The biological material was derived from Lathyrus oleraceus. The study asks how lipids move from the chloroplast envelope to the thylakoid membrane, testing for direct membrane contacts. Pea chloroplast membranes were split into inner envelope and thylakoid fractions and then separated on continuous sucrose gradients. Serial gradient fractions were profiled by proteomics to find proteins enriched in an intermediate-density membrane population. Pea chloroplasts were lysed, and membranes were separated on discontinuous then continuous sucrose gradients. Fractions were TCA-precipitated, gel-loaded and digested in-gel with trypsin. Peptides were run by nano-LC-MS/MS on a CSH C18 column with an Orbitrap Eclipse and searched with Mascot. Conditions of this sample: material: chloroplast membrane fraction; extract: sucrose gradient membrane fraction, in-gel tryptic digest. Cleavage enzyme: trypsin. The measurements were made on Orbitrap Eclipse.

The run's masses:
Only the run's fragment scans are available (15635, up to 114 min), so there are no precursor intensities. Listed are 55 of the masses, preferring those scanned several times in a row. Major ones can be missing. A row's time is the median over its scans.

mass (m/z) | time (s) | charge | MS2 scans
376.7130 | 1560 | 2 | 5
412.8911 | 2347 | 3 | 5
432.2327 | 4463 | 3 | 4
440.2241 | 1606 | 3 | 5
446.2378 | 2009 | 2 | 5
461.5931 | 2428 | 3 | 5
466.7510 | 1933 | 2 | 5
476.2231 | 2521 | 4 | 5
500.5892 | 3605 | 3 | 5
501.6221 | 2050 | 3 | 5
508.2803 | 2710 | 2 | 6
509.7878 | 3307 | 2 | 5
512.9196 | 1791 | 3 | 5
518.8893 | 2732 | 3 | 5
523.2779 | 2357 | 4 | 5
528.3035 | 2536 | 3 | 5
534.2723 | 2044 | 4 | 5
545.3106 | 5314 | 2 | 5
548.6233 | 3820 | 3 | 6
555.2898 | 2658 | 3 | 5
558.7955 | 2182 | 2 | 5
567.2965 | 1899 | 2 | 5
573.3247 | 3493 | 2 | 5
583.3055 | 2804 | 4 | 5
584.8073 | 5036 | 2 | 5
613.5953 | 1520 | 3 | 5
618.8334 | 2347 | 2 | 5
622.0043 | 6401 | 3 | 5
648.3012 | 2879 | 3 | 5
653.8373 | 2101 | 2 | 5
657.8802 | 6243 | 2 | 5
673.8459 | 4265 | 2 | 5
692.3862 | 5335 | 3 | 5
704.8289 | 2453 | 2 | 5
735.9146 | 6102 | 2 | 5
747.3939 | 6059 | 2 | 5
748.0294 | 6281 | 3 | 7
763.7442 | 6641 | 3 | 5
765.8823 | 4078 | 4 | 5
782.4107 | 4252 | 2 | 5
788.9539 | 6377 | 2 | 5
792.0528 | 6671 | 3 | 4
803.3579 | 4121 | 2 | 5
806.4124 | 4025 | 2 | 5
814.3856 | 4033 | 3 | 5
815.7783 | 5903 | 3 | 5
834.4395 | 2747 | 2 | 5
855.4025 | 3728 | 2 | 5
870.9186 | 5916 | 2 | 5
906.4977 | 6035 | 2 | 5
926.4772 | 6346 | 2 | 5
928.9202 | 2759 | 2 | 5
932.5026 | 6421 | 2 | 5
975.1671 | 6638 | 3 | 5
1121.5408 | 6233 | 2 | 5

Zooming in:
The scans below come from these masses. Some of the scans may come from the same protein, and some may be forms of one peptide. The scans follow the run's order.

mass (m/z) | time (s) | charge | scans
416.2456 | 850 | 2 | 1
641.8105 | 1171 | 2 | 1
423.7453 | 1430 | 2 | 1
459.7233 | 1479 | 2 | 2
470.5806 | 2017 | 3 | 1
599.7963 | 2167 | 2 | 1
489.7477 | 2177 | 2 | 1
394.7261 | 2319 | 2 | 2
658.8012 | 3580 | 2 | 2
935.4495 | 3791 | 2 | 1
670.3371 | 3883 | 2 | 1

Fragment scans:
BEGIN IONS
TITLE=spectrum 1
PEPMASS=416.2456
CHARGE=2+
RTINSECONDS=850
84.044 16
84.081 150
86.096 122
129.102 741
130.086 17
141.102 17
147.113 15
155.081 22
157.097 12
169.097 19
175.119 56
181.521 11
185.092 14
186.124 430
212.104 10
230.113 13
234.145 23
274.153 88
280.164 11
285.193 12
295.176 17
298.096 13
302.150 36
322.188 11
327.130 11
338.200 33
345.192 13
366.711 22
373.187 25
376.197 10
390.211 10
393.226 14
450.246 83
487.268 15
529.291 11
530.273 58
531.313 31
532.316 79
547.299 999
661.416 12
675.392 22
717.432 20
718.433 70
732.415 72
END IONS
Matched peaks: imm K-NH3 = 84.08, a2 = 129.10, int PG = 155.08, b2 = 157.10, y1 = 175.12, int GK = 186.12, y5 2+ = 274.15, b3 = 285.19, int PGF = 302.15, y6 2+ = 338.20, y7 2+ = 366.71, int PGFA = 373.19, y3-NH3 = 376.20, y3 = 393.23, y4 = 450.25, y5-NH3 = 530.27, y5 = 547.30, y6 = 675.39, y7 = 732.42
Peptide call: VGKPGFAR (confident)

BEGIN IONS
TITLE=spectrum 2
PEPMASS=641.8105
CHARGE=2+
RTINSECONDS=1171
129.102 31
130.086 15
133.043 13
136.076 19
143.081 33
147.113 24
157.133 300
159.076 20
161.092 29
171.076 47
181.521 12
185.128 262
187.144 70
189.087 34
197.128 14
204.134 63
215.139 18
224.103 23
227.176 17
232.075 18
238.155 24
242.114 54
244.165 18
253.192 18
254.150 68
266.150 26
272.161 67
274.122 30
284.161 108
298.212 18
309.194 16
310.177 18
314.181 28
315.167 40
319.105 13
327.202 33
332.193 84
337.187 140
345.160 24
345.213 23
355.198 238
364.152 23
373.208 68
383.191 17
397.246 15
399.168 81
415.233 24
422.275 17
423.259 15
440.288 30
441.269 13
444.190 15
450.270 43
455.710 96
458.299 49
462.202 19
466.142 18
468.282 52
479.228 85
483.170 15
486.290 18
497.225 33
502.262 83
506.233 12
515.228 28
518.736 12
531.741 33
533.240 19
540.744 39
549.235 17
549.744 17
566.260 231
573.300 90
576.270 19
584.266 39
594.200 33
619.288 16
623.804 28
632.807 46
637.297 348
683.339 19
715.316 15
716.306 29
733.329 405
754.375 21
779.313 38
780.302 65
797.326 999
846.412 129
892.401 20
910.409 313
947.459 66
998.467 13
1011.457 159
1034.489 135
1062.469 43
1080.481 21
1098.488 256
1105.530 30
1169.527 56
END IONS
Matched peaks: y1-H2O = 129.10, y1-NH3 = 130.09, imm C(cam) = 133.04, y1 = 147.11, a2 = 157.13, int AS = 159.08, int ST-CO = 161.09, int ST-H2O = 171.08, b2 = 185.13, int TI-CO = 187.14, int ST = 189.09, int TI-H2O = 197.13, y2 = 204.13, int TI = 215.14, int C(cam)A = 232.08, a3 = 244.17, b3-H2O = 254.15, b3 = 272.16, int IC(cam) = 274.12, y3-H2O = 314.18, y3-NH3 = 315.17, int C(cam)AS = 319.11, y3 = 332.19, int IC(cam)A = 345.16, a4 = 345.21, b4-H2O = 355.20, b4 = 373.21, y7 2+ = 399.17, y4-CH4SO = 415.23, y8 2+ = 455.71, a5 = 458.30, y4-NH3 = 462.20, int C(cam)ASM(ox) = 466.14, b5-H2O = 468.28, y4 = 479.23, b5 = 486.29, y9-H2O 2+ = 497.23, y5-CH4SO = 502.26, y9 2+ = 506.23, y10-H2O 2+ = 540.74, y5-NH3 = 549.24, y10 2+ = 549.74, y5 = 566.26, y6-CH4SO = 573.30, y6-H2O = 619.29, precursor-H2O 2+ = 632.81, y6 = 637.30, y7-CH4SO = 733.33, y7-H2O = 779.31, y7-NH3 = 780.30, y7 = 797.33, y8-CH4SO = 846.41, y8-H2O = 892.40, y8 = 910.41, y9-CH4SO = 947.46, y9 = 1011.46, y10-CH4SO = 1034.49, b10-NH3 = 1062.47, y10-H2O = 1080.48, y10 = 1098.49, y11-CH4SO = 1105.53, y11 = 1169.53
Peptide call: LASTIC(cam)ASM(ox)QGK (confident)

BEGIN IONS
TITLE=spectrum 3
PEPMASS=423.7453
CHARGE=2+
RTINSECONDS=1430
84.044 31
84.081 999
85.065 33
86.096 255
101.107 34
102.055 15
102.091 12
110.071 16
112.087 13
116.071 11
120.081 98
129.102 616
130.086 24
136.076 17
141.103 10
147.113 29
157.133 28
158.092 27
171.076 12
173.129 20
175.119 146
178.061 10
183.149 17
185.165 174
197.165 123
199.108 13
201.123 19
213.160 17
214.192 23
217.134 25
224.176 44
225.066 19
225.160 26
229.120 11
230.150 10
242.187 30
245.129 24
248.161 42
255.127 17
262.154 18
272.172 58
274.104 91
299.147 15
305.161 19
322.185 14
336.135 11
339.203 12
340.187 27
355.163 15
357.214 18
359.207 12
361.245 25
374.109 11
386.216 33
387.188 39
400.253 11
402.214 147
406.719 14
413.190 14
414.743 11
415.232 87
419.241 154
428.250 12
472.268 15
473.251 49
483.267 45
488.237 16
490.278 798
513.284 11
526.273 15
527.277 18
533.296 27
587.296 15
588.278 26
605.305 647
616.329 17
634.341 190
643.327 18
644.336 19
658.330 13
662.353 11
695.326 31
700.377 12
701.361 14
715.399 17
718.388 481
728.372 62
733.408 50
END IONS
Matched peaks: imm K-NH3 = 84.08, imm L/I = 86.10, a1 = 101.11, imm R-NH3 = 112.09, imm F = 120.08, y1-NH3 = 158.09, y1 = 175.12, int LD-CO = 201.12, a2 = 214.19, int PF-CO = 217.13, b2-H2O = 224.18, b2-NH3 = 225.16, int LD = 229.12, b2 = 242.19, int PF = 245.13, y2-NH3 = 305.16, y2 = 322.19, b3-H2O = 339.20, b3-NH3 = 340.19, b3 = 357.21, a4 = 400.25, y3-NH3 = 402.21, precursor-H2O 2+ = 414.74, precursor-NH3 2+ = 415.23, y3 = 419.24, b4 = 428.25, y4-H2O = 472.27, y4-NH3 = 473.25, y4 = 490.28, y5-H2O = 587.30, y5-NH3 = 588.28, y5 = 605.31, y6-H2O = 700.38, y6-NH3 = 701.36, y6 = 718.39
Peptide call: KLDAPFR (confident)

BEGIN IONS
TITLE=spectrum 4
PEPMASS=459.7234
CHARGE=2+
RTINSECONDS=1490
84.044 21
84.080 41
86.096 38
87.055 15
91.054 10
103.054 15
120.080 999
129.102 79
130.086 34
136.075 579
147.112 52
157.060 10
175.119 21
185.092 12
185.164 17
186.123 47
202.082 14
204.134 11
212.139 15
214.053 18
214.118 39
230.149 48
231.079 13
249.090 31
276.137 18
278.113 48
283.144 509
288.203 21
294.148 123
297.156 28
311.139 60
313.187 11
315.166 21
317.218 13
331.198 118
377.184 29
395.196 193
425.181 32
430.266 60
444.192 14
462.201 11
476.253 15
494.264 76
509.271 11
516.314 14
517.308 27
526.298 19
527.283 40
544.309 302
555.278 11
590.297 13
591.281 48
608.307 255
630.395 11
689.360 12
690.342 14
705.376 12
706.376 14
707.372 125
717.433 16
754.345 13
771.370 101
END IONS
Matched peaks: imm K-NH3 = 84.08, imm N = 87.06, imm F = 120.08, y1-H2O = 129.10, y1-NH3 = 130.09, imm Y = 136.08, y1 = 147.11, int NV-CO = 186.12, int NV = 214.12, y2-CH4SO = 230.15, int TM(ox)-H2O = 231.08, int TM(ox) = 249.09, y2-H2O = 276.14, int YN = 278.11, a2 = 283.14, y2 = 294.15, int NVT-H2O = 297.16, b2 = 311.14, int NVT = 315.17, y3-CH4SO = 331.20, y3-H2O = 377.18, y3 = 395.20, b3 = 425.18, y4-CH4SO = 430.27, int NVTM(ox) = 462.20, y4-H2O = 476.25, y4 = 494.26, y5-CH4SO = 544.31, y5-H2O = 590.30, y5-NH3 = 591.28, y5 = 608.31, y6-CH4SO = 707.37, y6-NH3 = 754.35, y6 = 771.37
Peptide call: FYNVTM(ox)K (confident)

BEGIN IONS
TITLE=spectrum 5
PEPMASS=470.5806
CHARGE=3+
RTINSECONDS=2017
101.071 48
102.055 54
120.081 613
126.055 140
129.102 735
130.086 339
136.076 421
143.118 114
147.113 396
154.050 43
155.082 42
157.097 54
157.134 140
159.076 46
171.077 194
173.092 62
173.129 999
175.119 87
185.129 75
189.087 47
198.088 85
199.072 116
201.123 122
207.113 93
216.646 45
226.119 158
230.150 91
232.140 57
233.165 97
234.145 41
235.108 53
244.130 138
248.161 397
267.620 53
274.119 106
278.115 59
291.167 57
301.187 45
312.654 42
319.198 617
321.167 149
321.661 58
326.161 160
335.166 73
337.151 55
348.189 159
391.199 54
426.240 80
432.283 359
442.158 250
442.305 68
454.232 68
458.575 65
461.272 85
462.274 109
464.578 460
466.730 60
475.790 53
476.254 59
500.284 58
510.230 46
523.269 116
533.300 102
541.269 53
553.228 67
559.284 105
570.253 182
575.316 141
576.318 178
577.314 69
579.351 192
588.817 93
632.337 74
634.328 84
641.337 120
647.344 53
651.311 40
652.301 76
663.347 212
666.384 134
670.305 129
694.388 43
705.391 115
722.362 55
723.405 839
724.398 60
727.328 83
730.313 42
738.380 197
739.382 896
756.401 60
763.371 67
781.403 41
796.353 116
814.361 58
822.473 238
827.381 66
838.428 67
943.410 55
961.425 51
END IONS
Matched peaks: a1 = 101.07, imm E = 102.06, imm F = 120.08, y1-H2O = 129.10, y1-NH3 = 130.09, y1 = 147.11, int AT-H2O = 155.08, int VG = 157.10, int IA-CO = 157.13, int AT = 173.09, int IA = 185.13, b2-H2O = 198.09, b2-NH3 = 199.07, int SF-CO = 207.11, y4 2+ = 216.65, y2-H2O = 230.15, int SF = 235.11, int DK = 244.13, y2 = 248.16, y3-H2O = 301.19, y3 = 319.20, b6-H2O 2+ = 335.17, int VGSF = 391.20, y4 = 432.28, b4-H2O = 442.16, precursor-H2O 3+ = 464.58, y9 2+ = 475.79, y10 2+ = 533.30, b5-H2O = 570.25, y5 = 579.35, y11-H2O 2+ = 588.82, y12-H2O 2+ = 632.34, y12 2+ = 641.34, y6 = 666.38, b6-NH3 = 670.31, y7-H2O = 705.39, y7 = 723.41, b7-NH3 = 727.33, b8-NH3 = 814.36, y8 = 822.47, b9-NH3 = 961.43
Peptide call: QSEDKVGSFIATK (confident)

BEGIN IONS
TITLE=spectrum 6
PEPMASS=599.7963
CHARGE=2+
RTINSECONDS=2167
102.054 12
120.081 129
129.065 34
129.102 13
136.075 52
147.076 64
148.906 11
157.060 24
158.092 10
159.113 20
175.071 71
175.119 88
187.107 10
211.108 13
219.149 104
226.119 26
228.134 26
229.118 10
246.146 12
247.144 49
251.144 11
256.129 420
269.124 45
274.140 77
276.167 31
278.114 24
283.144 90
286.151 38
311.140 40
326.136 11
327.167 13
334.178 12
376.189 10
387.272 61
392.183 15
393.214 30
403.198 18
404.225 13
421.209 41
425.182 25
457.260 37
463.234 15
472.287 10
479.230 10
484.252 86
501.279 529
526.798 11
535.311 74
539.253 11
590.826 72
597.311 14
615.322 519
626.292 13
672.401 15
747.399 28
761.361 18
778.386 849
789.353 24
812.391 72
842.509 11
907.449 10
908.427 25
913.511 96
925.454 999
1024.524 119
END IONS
Matched peaks: imm F = 120.08, imm Y = 136.08, a2 = 147.08, b2-H2O = 157.06, y1-NH3 = 158.09, int SV-CO = 159.11, b2 = 175.07, y1 = 175.12, int SV = 187.11, int VF-CO = 219.15, int PQ = 226.12, a3 = 246.15, int VF = 247.14, b3-H2O = 256.13, b3 = 274.14, y2 = 276.17, int YN = 278.11, int FY-CO = 283.14, int FY = 311.14, int PQT = 327.17, int SVF = 334.18, a4 = 393.21, b4-H2O = 403.20, y3 = 404.23, b4 = 421.21, int FYN = 425.18, y7 2+ = 463.23, y4-NH3 = 484.25, y4 = 501.28, y5-H2O = 597.31, y5 = 615.32, y6-NH3 = 761.36, y6 = 778.39, y7-H2O = 907.45, y7-NH3 = 908.43, y7 = 925.45, y8 = 1024.52
Peptide call: SSVFYNPQTR (confident)

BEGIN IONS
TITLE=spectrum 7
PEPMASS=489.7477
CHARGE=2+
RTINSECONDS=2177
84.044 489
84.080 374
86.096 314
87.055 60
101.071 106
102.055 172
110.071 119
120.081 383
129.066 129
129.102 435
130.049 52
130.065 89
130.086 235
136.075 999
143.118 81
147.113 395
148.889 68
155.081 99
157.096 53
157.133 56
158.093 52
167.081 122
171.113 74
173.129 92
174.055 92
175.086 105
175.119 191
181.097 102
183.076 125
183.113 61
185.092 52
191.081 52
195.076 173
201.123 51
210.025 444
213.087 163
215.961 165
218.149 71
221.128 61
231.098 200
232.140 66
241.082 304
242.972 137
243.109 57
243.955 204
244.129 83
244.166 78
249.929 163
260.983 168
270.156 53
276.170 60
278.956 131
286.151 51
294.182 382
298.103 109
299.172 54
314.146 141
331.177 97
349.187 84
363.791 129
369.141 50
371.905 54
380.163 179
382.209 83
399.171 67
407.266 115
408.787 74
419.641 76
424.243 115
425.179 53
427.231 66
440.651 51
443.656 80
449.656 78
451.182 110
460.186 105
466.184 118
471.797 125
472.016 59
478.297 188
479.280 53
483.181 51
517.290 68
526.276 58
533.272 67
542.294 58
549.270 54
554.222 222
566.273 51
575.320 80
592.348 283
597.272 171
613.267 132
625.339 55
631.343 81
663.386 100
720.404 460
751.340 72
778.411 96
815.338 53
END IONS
Matched peaks: imm E-H2O = 84.04, imm K-NH3 = 84.08, imm L/I = 86.10, imm N = 87.06, a1 = 102.06, imm F = 120.08, y1-H2O = 129.10, y1-NH3 = 130.09, y1 = 147.11, a2 = 231.10, b2-H2O = 241.08, int GAN = 243.11, y2-H2O = 276.17, y2 = 294.18, b3-H2O = 298.10, int NAL = 299.17, int GANA = 314.15, b4-H2O = 369.14, y3 = 407.27, y4 = 478.30, b5-H2O = 483.18, b6-H2O = 554.22, y5-NH3 = 575.32, y5 = 592.35, y6 = 663.39, y7 = 720.40
Peptide call: EEGANALFK (confident)

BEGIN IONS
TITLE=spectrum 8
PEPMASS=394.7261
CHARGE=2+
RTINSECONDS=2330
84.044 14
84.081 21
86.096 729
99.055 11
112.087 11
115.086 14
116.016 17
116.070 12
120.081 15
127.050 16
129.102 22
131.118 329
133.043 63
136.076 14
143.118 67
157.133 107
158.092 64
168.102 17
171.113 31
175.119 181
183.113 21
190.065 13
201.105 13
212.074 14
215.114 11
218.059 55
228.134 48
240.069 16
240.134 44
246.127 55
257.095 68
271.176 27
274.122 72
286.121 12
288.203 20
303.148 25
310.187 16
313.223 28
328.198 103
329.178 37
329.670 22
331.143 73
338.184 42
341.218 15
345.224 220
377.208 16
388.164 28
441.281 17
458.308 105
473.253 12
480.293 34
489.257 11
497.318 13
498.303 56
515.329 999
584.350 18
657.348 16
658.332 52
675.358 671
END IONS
Matched peaks: imm L/I = 86.10, imm R-NH3 = 112.09, imm C(cam) = 133.04, int GI-CO = 143.12, y1-NH3 = 158.09, int GI = 171.11, y1 = 175.12, int C(cam)G-CO = 190.07, int C(cam)G = 218.06, int GIG = 228.13, a2 = 246.13, y2-NH3 = 271.18, b2 = 274.12, y2 = 288.20, a3 = 303.15, y3-NH3 = 328.20, y6-NH3 2+ = 329.67, b3 = 331.14, y6 2+ = 338.18, int GIGL = 341.22, y3 = 345.22, int C(cam)GIG = 388.16, y4-NH3 = 441.28, y4 = 458.31, y5-NH3 = 498.30, y5 = 515.33, y6-NH3 = 658.33, y6 = 675.36
Peptide call: LC(cam)GIGLR (confident)

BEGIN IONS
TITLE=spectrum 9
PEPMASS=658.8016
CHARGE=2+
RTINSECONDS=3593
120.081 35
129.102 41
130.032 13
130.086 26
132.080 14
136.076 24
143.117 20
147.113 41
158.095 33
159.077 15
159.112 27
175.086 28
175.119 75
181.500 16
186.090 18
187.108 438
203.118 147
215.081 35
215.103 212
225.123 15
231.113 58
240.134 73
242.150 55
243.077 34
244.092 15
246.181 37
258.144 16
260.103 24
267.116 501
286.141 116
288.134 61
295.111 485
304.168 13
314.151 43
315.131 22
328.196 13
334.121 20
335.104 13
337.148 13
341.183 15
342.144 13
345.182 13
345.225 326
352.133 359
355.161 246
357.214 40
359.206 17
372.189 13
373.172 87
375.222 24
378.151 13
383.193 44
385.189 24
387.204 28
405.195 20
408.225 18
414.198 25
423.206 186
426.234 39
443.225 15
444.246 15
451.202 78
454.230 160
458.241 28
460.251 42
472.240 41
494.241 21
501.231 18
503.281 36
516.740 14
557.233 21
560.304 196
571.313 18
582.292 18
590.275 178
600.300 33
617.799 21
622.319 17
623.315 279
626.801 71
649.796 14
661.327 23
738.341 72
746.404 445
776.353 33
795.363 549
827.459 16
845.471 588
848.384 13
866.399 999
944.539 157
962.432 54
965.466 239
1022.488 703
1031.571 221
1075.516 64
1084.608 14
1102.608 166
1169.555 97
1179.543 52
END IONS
Matched peaks: imm F = 120.08, imm Y = 136.08, y1-NH3 = 158.10, y1 = 175.12, b2-CH4SO = 231.11, int AGD = 244.09, a2 = 267.12, int DGI = 286.14, b3-CH4SO = 288.13, b2 = 295.11, int FGV = 304.17, y3-NH3 = 328.20, b3-H2O = 334.12, y3 = 345.23, b3 = 352.13, b4-CH4SO = 387.20, a4 = 423.21, y4-NH3 = 443.23, b4 = 451.20, b5-CH4SO = 458.24, y4 = 460.25, y5 = 623.32, precursor-CH4SO 2+ = 626.80, precursor-H2O 2+ = 649.80, y6 = 738.34, y7 = 795.36, y8-H2O = 848.38, y8 = 866.40, y9 = 965.47, y10 = 1022.49, y11 = 1169.56
Peptide call: M(ox)FGVAGDYDGIR (confident)

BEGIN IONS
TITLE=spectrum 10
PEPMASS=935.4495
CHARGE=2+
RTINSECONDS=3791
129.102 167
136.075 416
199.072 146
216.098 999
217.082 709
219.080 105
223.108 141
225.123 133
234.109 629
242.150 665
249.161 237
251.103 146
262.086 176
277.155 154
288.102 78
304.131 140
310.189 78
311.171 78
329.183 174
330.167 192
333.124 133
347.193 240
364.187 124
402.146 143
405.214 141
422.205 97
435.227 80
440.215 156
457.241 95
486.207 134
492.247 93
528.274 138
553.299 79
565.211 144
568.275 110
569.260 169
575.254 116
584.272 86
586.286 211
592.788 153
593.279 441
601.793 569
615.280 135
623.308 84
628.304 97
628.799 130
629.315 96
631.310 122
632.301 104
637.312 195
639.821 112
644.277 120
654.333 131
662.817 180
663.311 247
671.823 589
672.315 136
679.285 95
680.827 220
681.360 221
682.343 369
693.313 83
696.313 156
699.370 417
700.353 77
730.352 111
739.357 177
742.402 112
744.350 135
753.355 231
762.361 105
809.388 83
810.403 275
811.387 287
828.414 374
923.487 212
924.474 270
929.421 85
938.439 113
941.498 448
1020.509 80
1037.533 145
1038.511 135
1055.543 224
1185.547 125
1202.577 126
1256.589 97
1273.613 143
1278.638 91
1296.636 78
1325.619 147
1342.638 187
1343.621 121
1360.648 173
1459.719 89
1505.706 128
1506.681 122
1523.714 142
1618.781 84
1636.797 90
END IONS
Matched peaks: imm Y = 136.08, y2-H2O = 216.10, y2-NH3 = 217.08, int M(ox)A = 219.08, int SY-CO = 223.11, y2 = 234.11, int LQ = 242.15, int YL-CO = 249.16, int SY = 251.10, int NM(ox) = 262.09, int YL = 277.16, b3-H2O = 310.19, b3-NH3 = 311.17, y3-H2O = 329.18, y3-NH3 = 330.17, int NM(ox)A = 333.12, y3 = 347.19, int SYL = 364.19, int YLQ = 405.21, int ASYL = 435.23, b4-NH3 = 440.22, b4 = 457.24, y4-H2O = 492.25, b9 2+ = 528.27, b5-H2O = 568.28, b5-NH3 = 569.26, b5 = 586.29, b10-H2O 2+ = 592.79, b10-NH3 2+ = 593.28, b10 2+ = 601.79, b11-H2O 2+ = 628.30, b11-NH3 2+ = 628.80, b11 2+ = 637.31, b12-H2O 2+ = 671.82, b12-NH3 2+ = 672.32, b12 2+ = 680.83, b6-H2O = 681.36, b6-NH3 = 682.34, b6 = 699.37, b13-H2O 2+ = 753.36, b13 2+ = 762.36, b7-H2O = 810.40, b7-NH3 = 811.39, b7 = 828.41, b8-H2O = 923.49, b8-NH3 = 924.47, b8 = 941.50, b9-H2O = 1037.53, b9-NH3 = 1038.51, b9 = 1055.54, b10-NH3 = 1185.55, b10 = 1202.58, b11-NH3 = 1256.59, b11 = 1273.61, b12-H2O = 1342.64, b12-NH3 = 1343.62, b12 = 1360.65, b13-CH4SO = 1459.72, b13-H2O = 1505.71, b13-NH3 = 1506.68, b13 = 1523.71, b14-H2O = 1618.78, b14 = 1636.80
Peptide call: QAKEEIELNM(ox)ASYLQS (confident)

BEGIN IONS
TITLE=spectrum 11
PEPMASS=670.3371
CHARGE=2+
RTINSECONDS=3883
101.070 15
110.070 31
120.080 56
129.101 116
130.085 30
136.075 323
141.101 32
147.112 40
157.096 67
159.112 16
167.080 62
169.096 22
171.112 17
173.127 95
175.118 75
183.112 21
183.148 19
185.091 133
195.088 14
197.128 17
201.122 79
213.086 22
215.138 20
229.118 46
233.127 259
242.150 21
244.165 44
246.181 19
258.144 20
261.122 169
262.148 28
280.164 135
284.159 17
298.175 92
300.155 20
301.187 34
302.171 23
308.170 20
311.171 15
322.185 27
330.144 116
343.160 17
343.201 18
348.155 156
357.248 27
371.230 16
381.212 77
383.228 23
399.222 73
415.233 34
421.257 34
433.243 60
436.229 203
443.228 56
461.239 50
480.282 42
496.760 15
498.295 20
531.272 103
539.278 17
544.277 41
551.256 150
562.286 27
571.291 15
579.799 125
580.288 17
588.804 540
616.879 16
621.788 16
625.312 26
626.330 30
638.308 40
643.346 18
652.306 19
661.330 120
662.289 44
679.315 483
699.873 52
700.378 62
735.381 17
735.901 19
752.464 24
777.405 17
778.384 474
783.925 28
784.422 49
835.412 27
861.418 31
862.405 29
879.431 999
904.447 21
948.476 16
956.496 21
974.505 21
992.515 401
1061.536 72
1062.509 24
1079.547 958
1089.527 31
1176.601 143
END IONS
Matched peaks: imm Q = 101.07, imm F = 120.08, imm Y = 136.08, int PS-CO = 157.10, int PS-H2O = 167.08, int SL-CO = 173.13, y1 = 175.12, int SL-H2O = 183.11, int PS = 185.09, int LT-H2O = 197.13, int SL = 201.12, int LT = 215.14, a2 = 233.13, b2 = 261.12, int PSL-H2O = 280.16, int SLT-H2O = 284.16, int PSL = 298.18, int SLT = 302.17, y2 = 322.19, b3-H2O = 330.14, int VQD = 343.16, b3 = 348.16, int PSLT = 399.22, a4 = 433.24, y3 = 436.23, b4-H2O = 443.23, b4 = 461.24, y8 2+ = 496.76, int PSLTV = 498.30, y9-H2O 2+ = 531.27, b5-H2O = 544.28, y4 = 551.26, b5 = 562.29, y10-H2O 2+ = 579.80, y10-NH3 2+ = 580.29, y10 2+ = 588.80, b6-H2O = 643.35, precursor-H2O 2+ = 661.33, y5-NH3 = 662.29, y5 = 679.32, y6 = 778.38, y7-H2O = 861.42, y7-NH3 = 862.41, y7 = 879.43, b8 = 904.45, y8-H2O = 974.51, y8 = 992.52, y9-H2O = 1061.54, y9 = 1079.55, y10 = 1176.60
Peptide call: YPSLTVQDNFR (confident)

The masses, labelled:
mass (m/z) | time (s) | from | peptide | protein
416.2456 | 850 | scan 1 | VGKPGFAR | Smr domain-containing protein (A0A9D4XCW5)
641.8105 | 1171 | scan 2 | LASTIC(cam)ASM(ox)QGK | Protein root UVB sensitive 2 (A0A9D5B1Q2)
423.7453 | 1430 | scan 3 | KLDAPFR | Smr domain-containing protein (A0A9D4XCW5)
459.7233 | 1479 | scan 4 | FYNVTM(ox)K | Smr domain-containing protein (A0A9D4XCW5)
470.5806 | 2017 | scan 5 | QSEDKVGSFIATK | Smr domain-containing protein (A0A9D4XCW5)
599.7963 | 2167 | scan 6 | SSVFYNPQTR | Smr domain-containing protein (A0A9D4XCW5)
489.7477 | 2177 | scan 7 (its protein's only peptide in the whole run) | EEGANALFK | S-adenosylmethionine carrier 1 (A0A9D5AC13) (rests on one peptide)
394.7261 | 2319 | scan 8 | LC(cam)GIGLR | Chalcone isomerase domain-containing protein (A0A9D4XV48)
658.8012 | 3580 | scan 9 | M(ox)FGVAGDYDGIR | Smr domain-containing protein (A0A9D4XCW5)
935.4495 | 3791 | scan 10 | QAKEEIELNM(ox)ASYLQS | Chalcone isomerase domain-containing protein (A0A9D4XV48)
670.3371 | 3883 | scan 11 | YPSLTVQDNFR | HEMC

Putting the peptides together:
- Scans 1, 3, 4, 5, 6 and 9: 6 peptides of Smr domain-containing protein (KIW84_042401, A0A9D4XCW5). These scans cover residues 113-122, 190-196, 302-313, 341-348 and 676-695 of its 713 residues.
- Scans 8 and 10: 2 peptides of Chalcone isomerase domain-containing protein (KIW84_032202, A0A9D4XV48). These scans cover residues 100-106 and 266-281 of its 281 residues.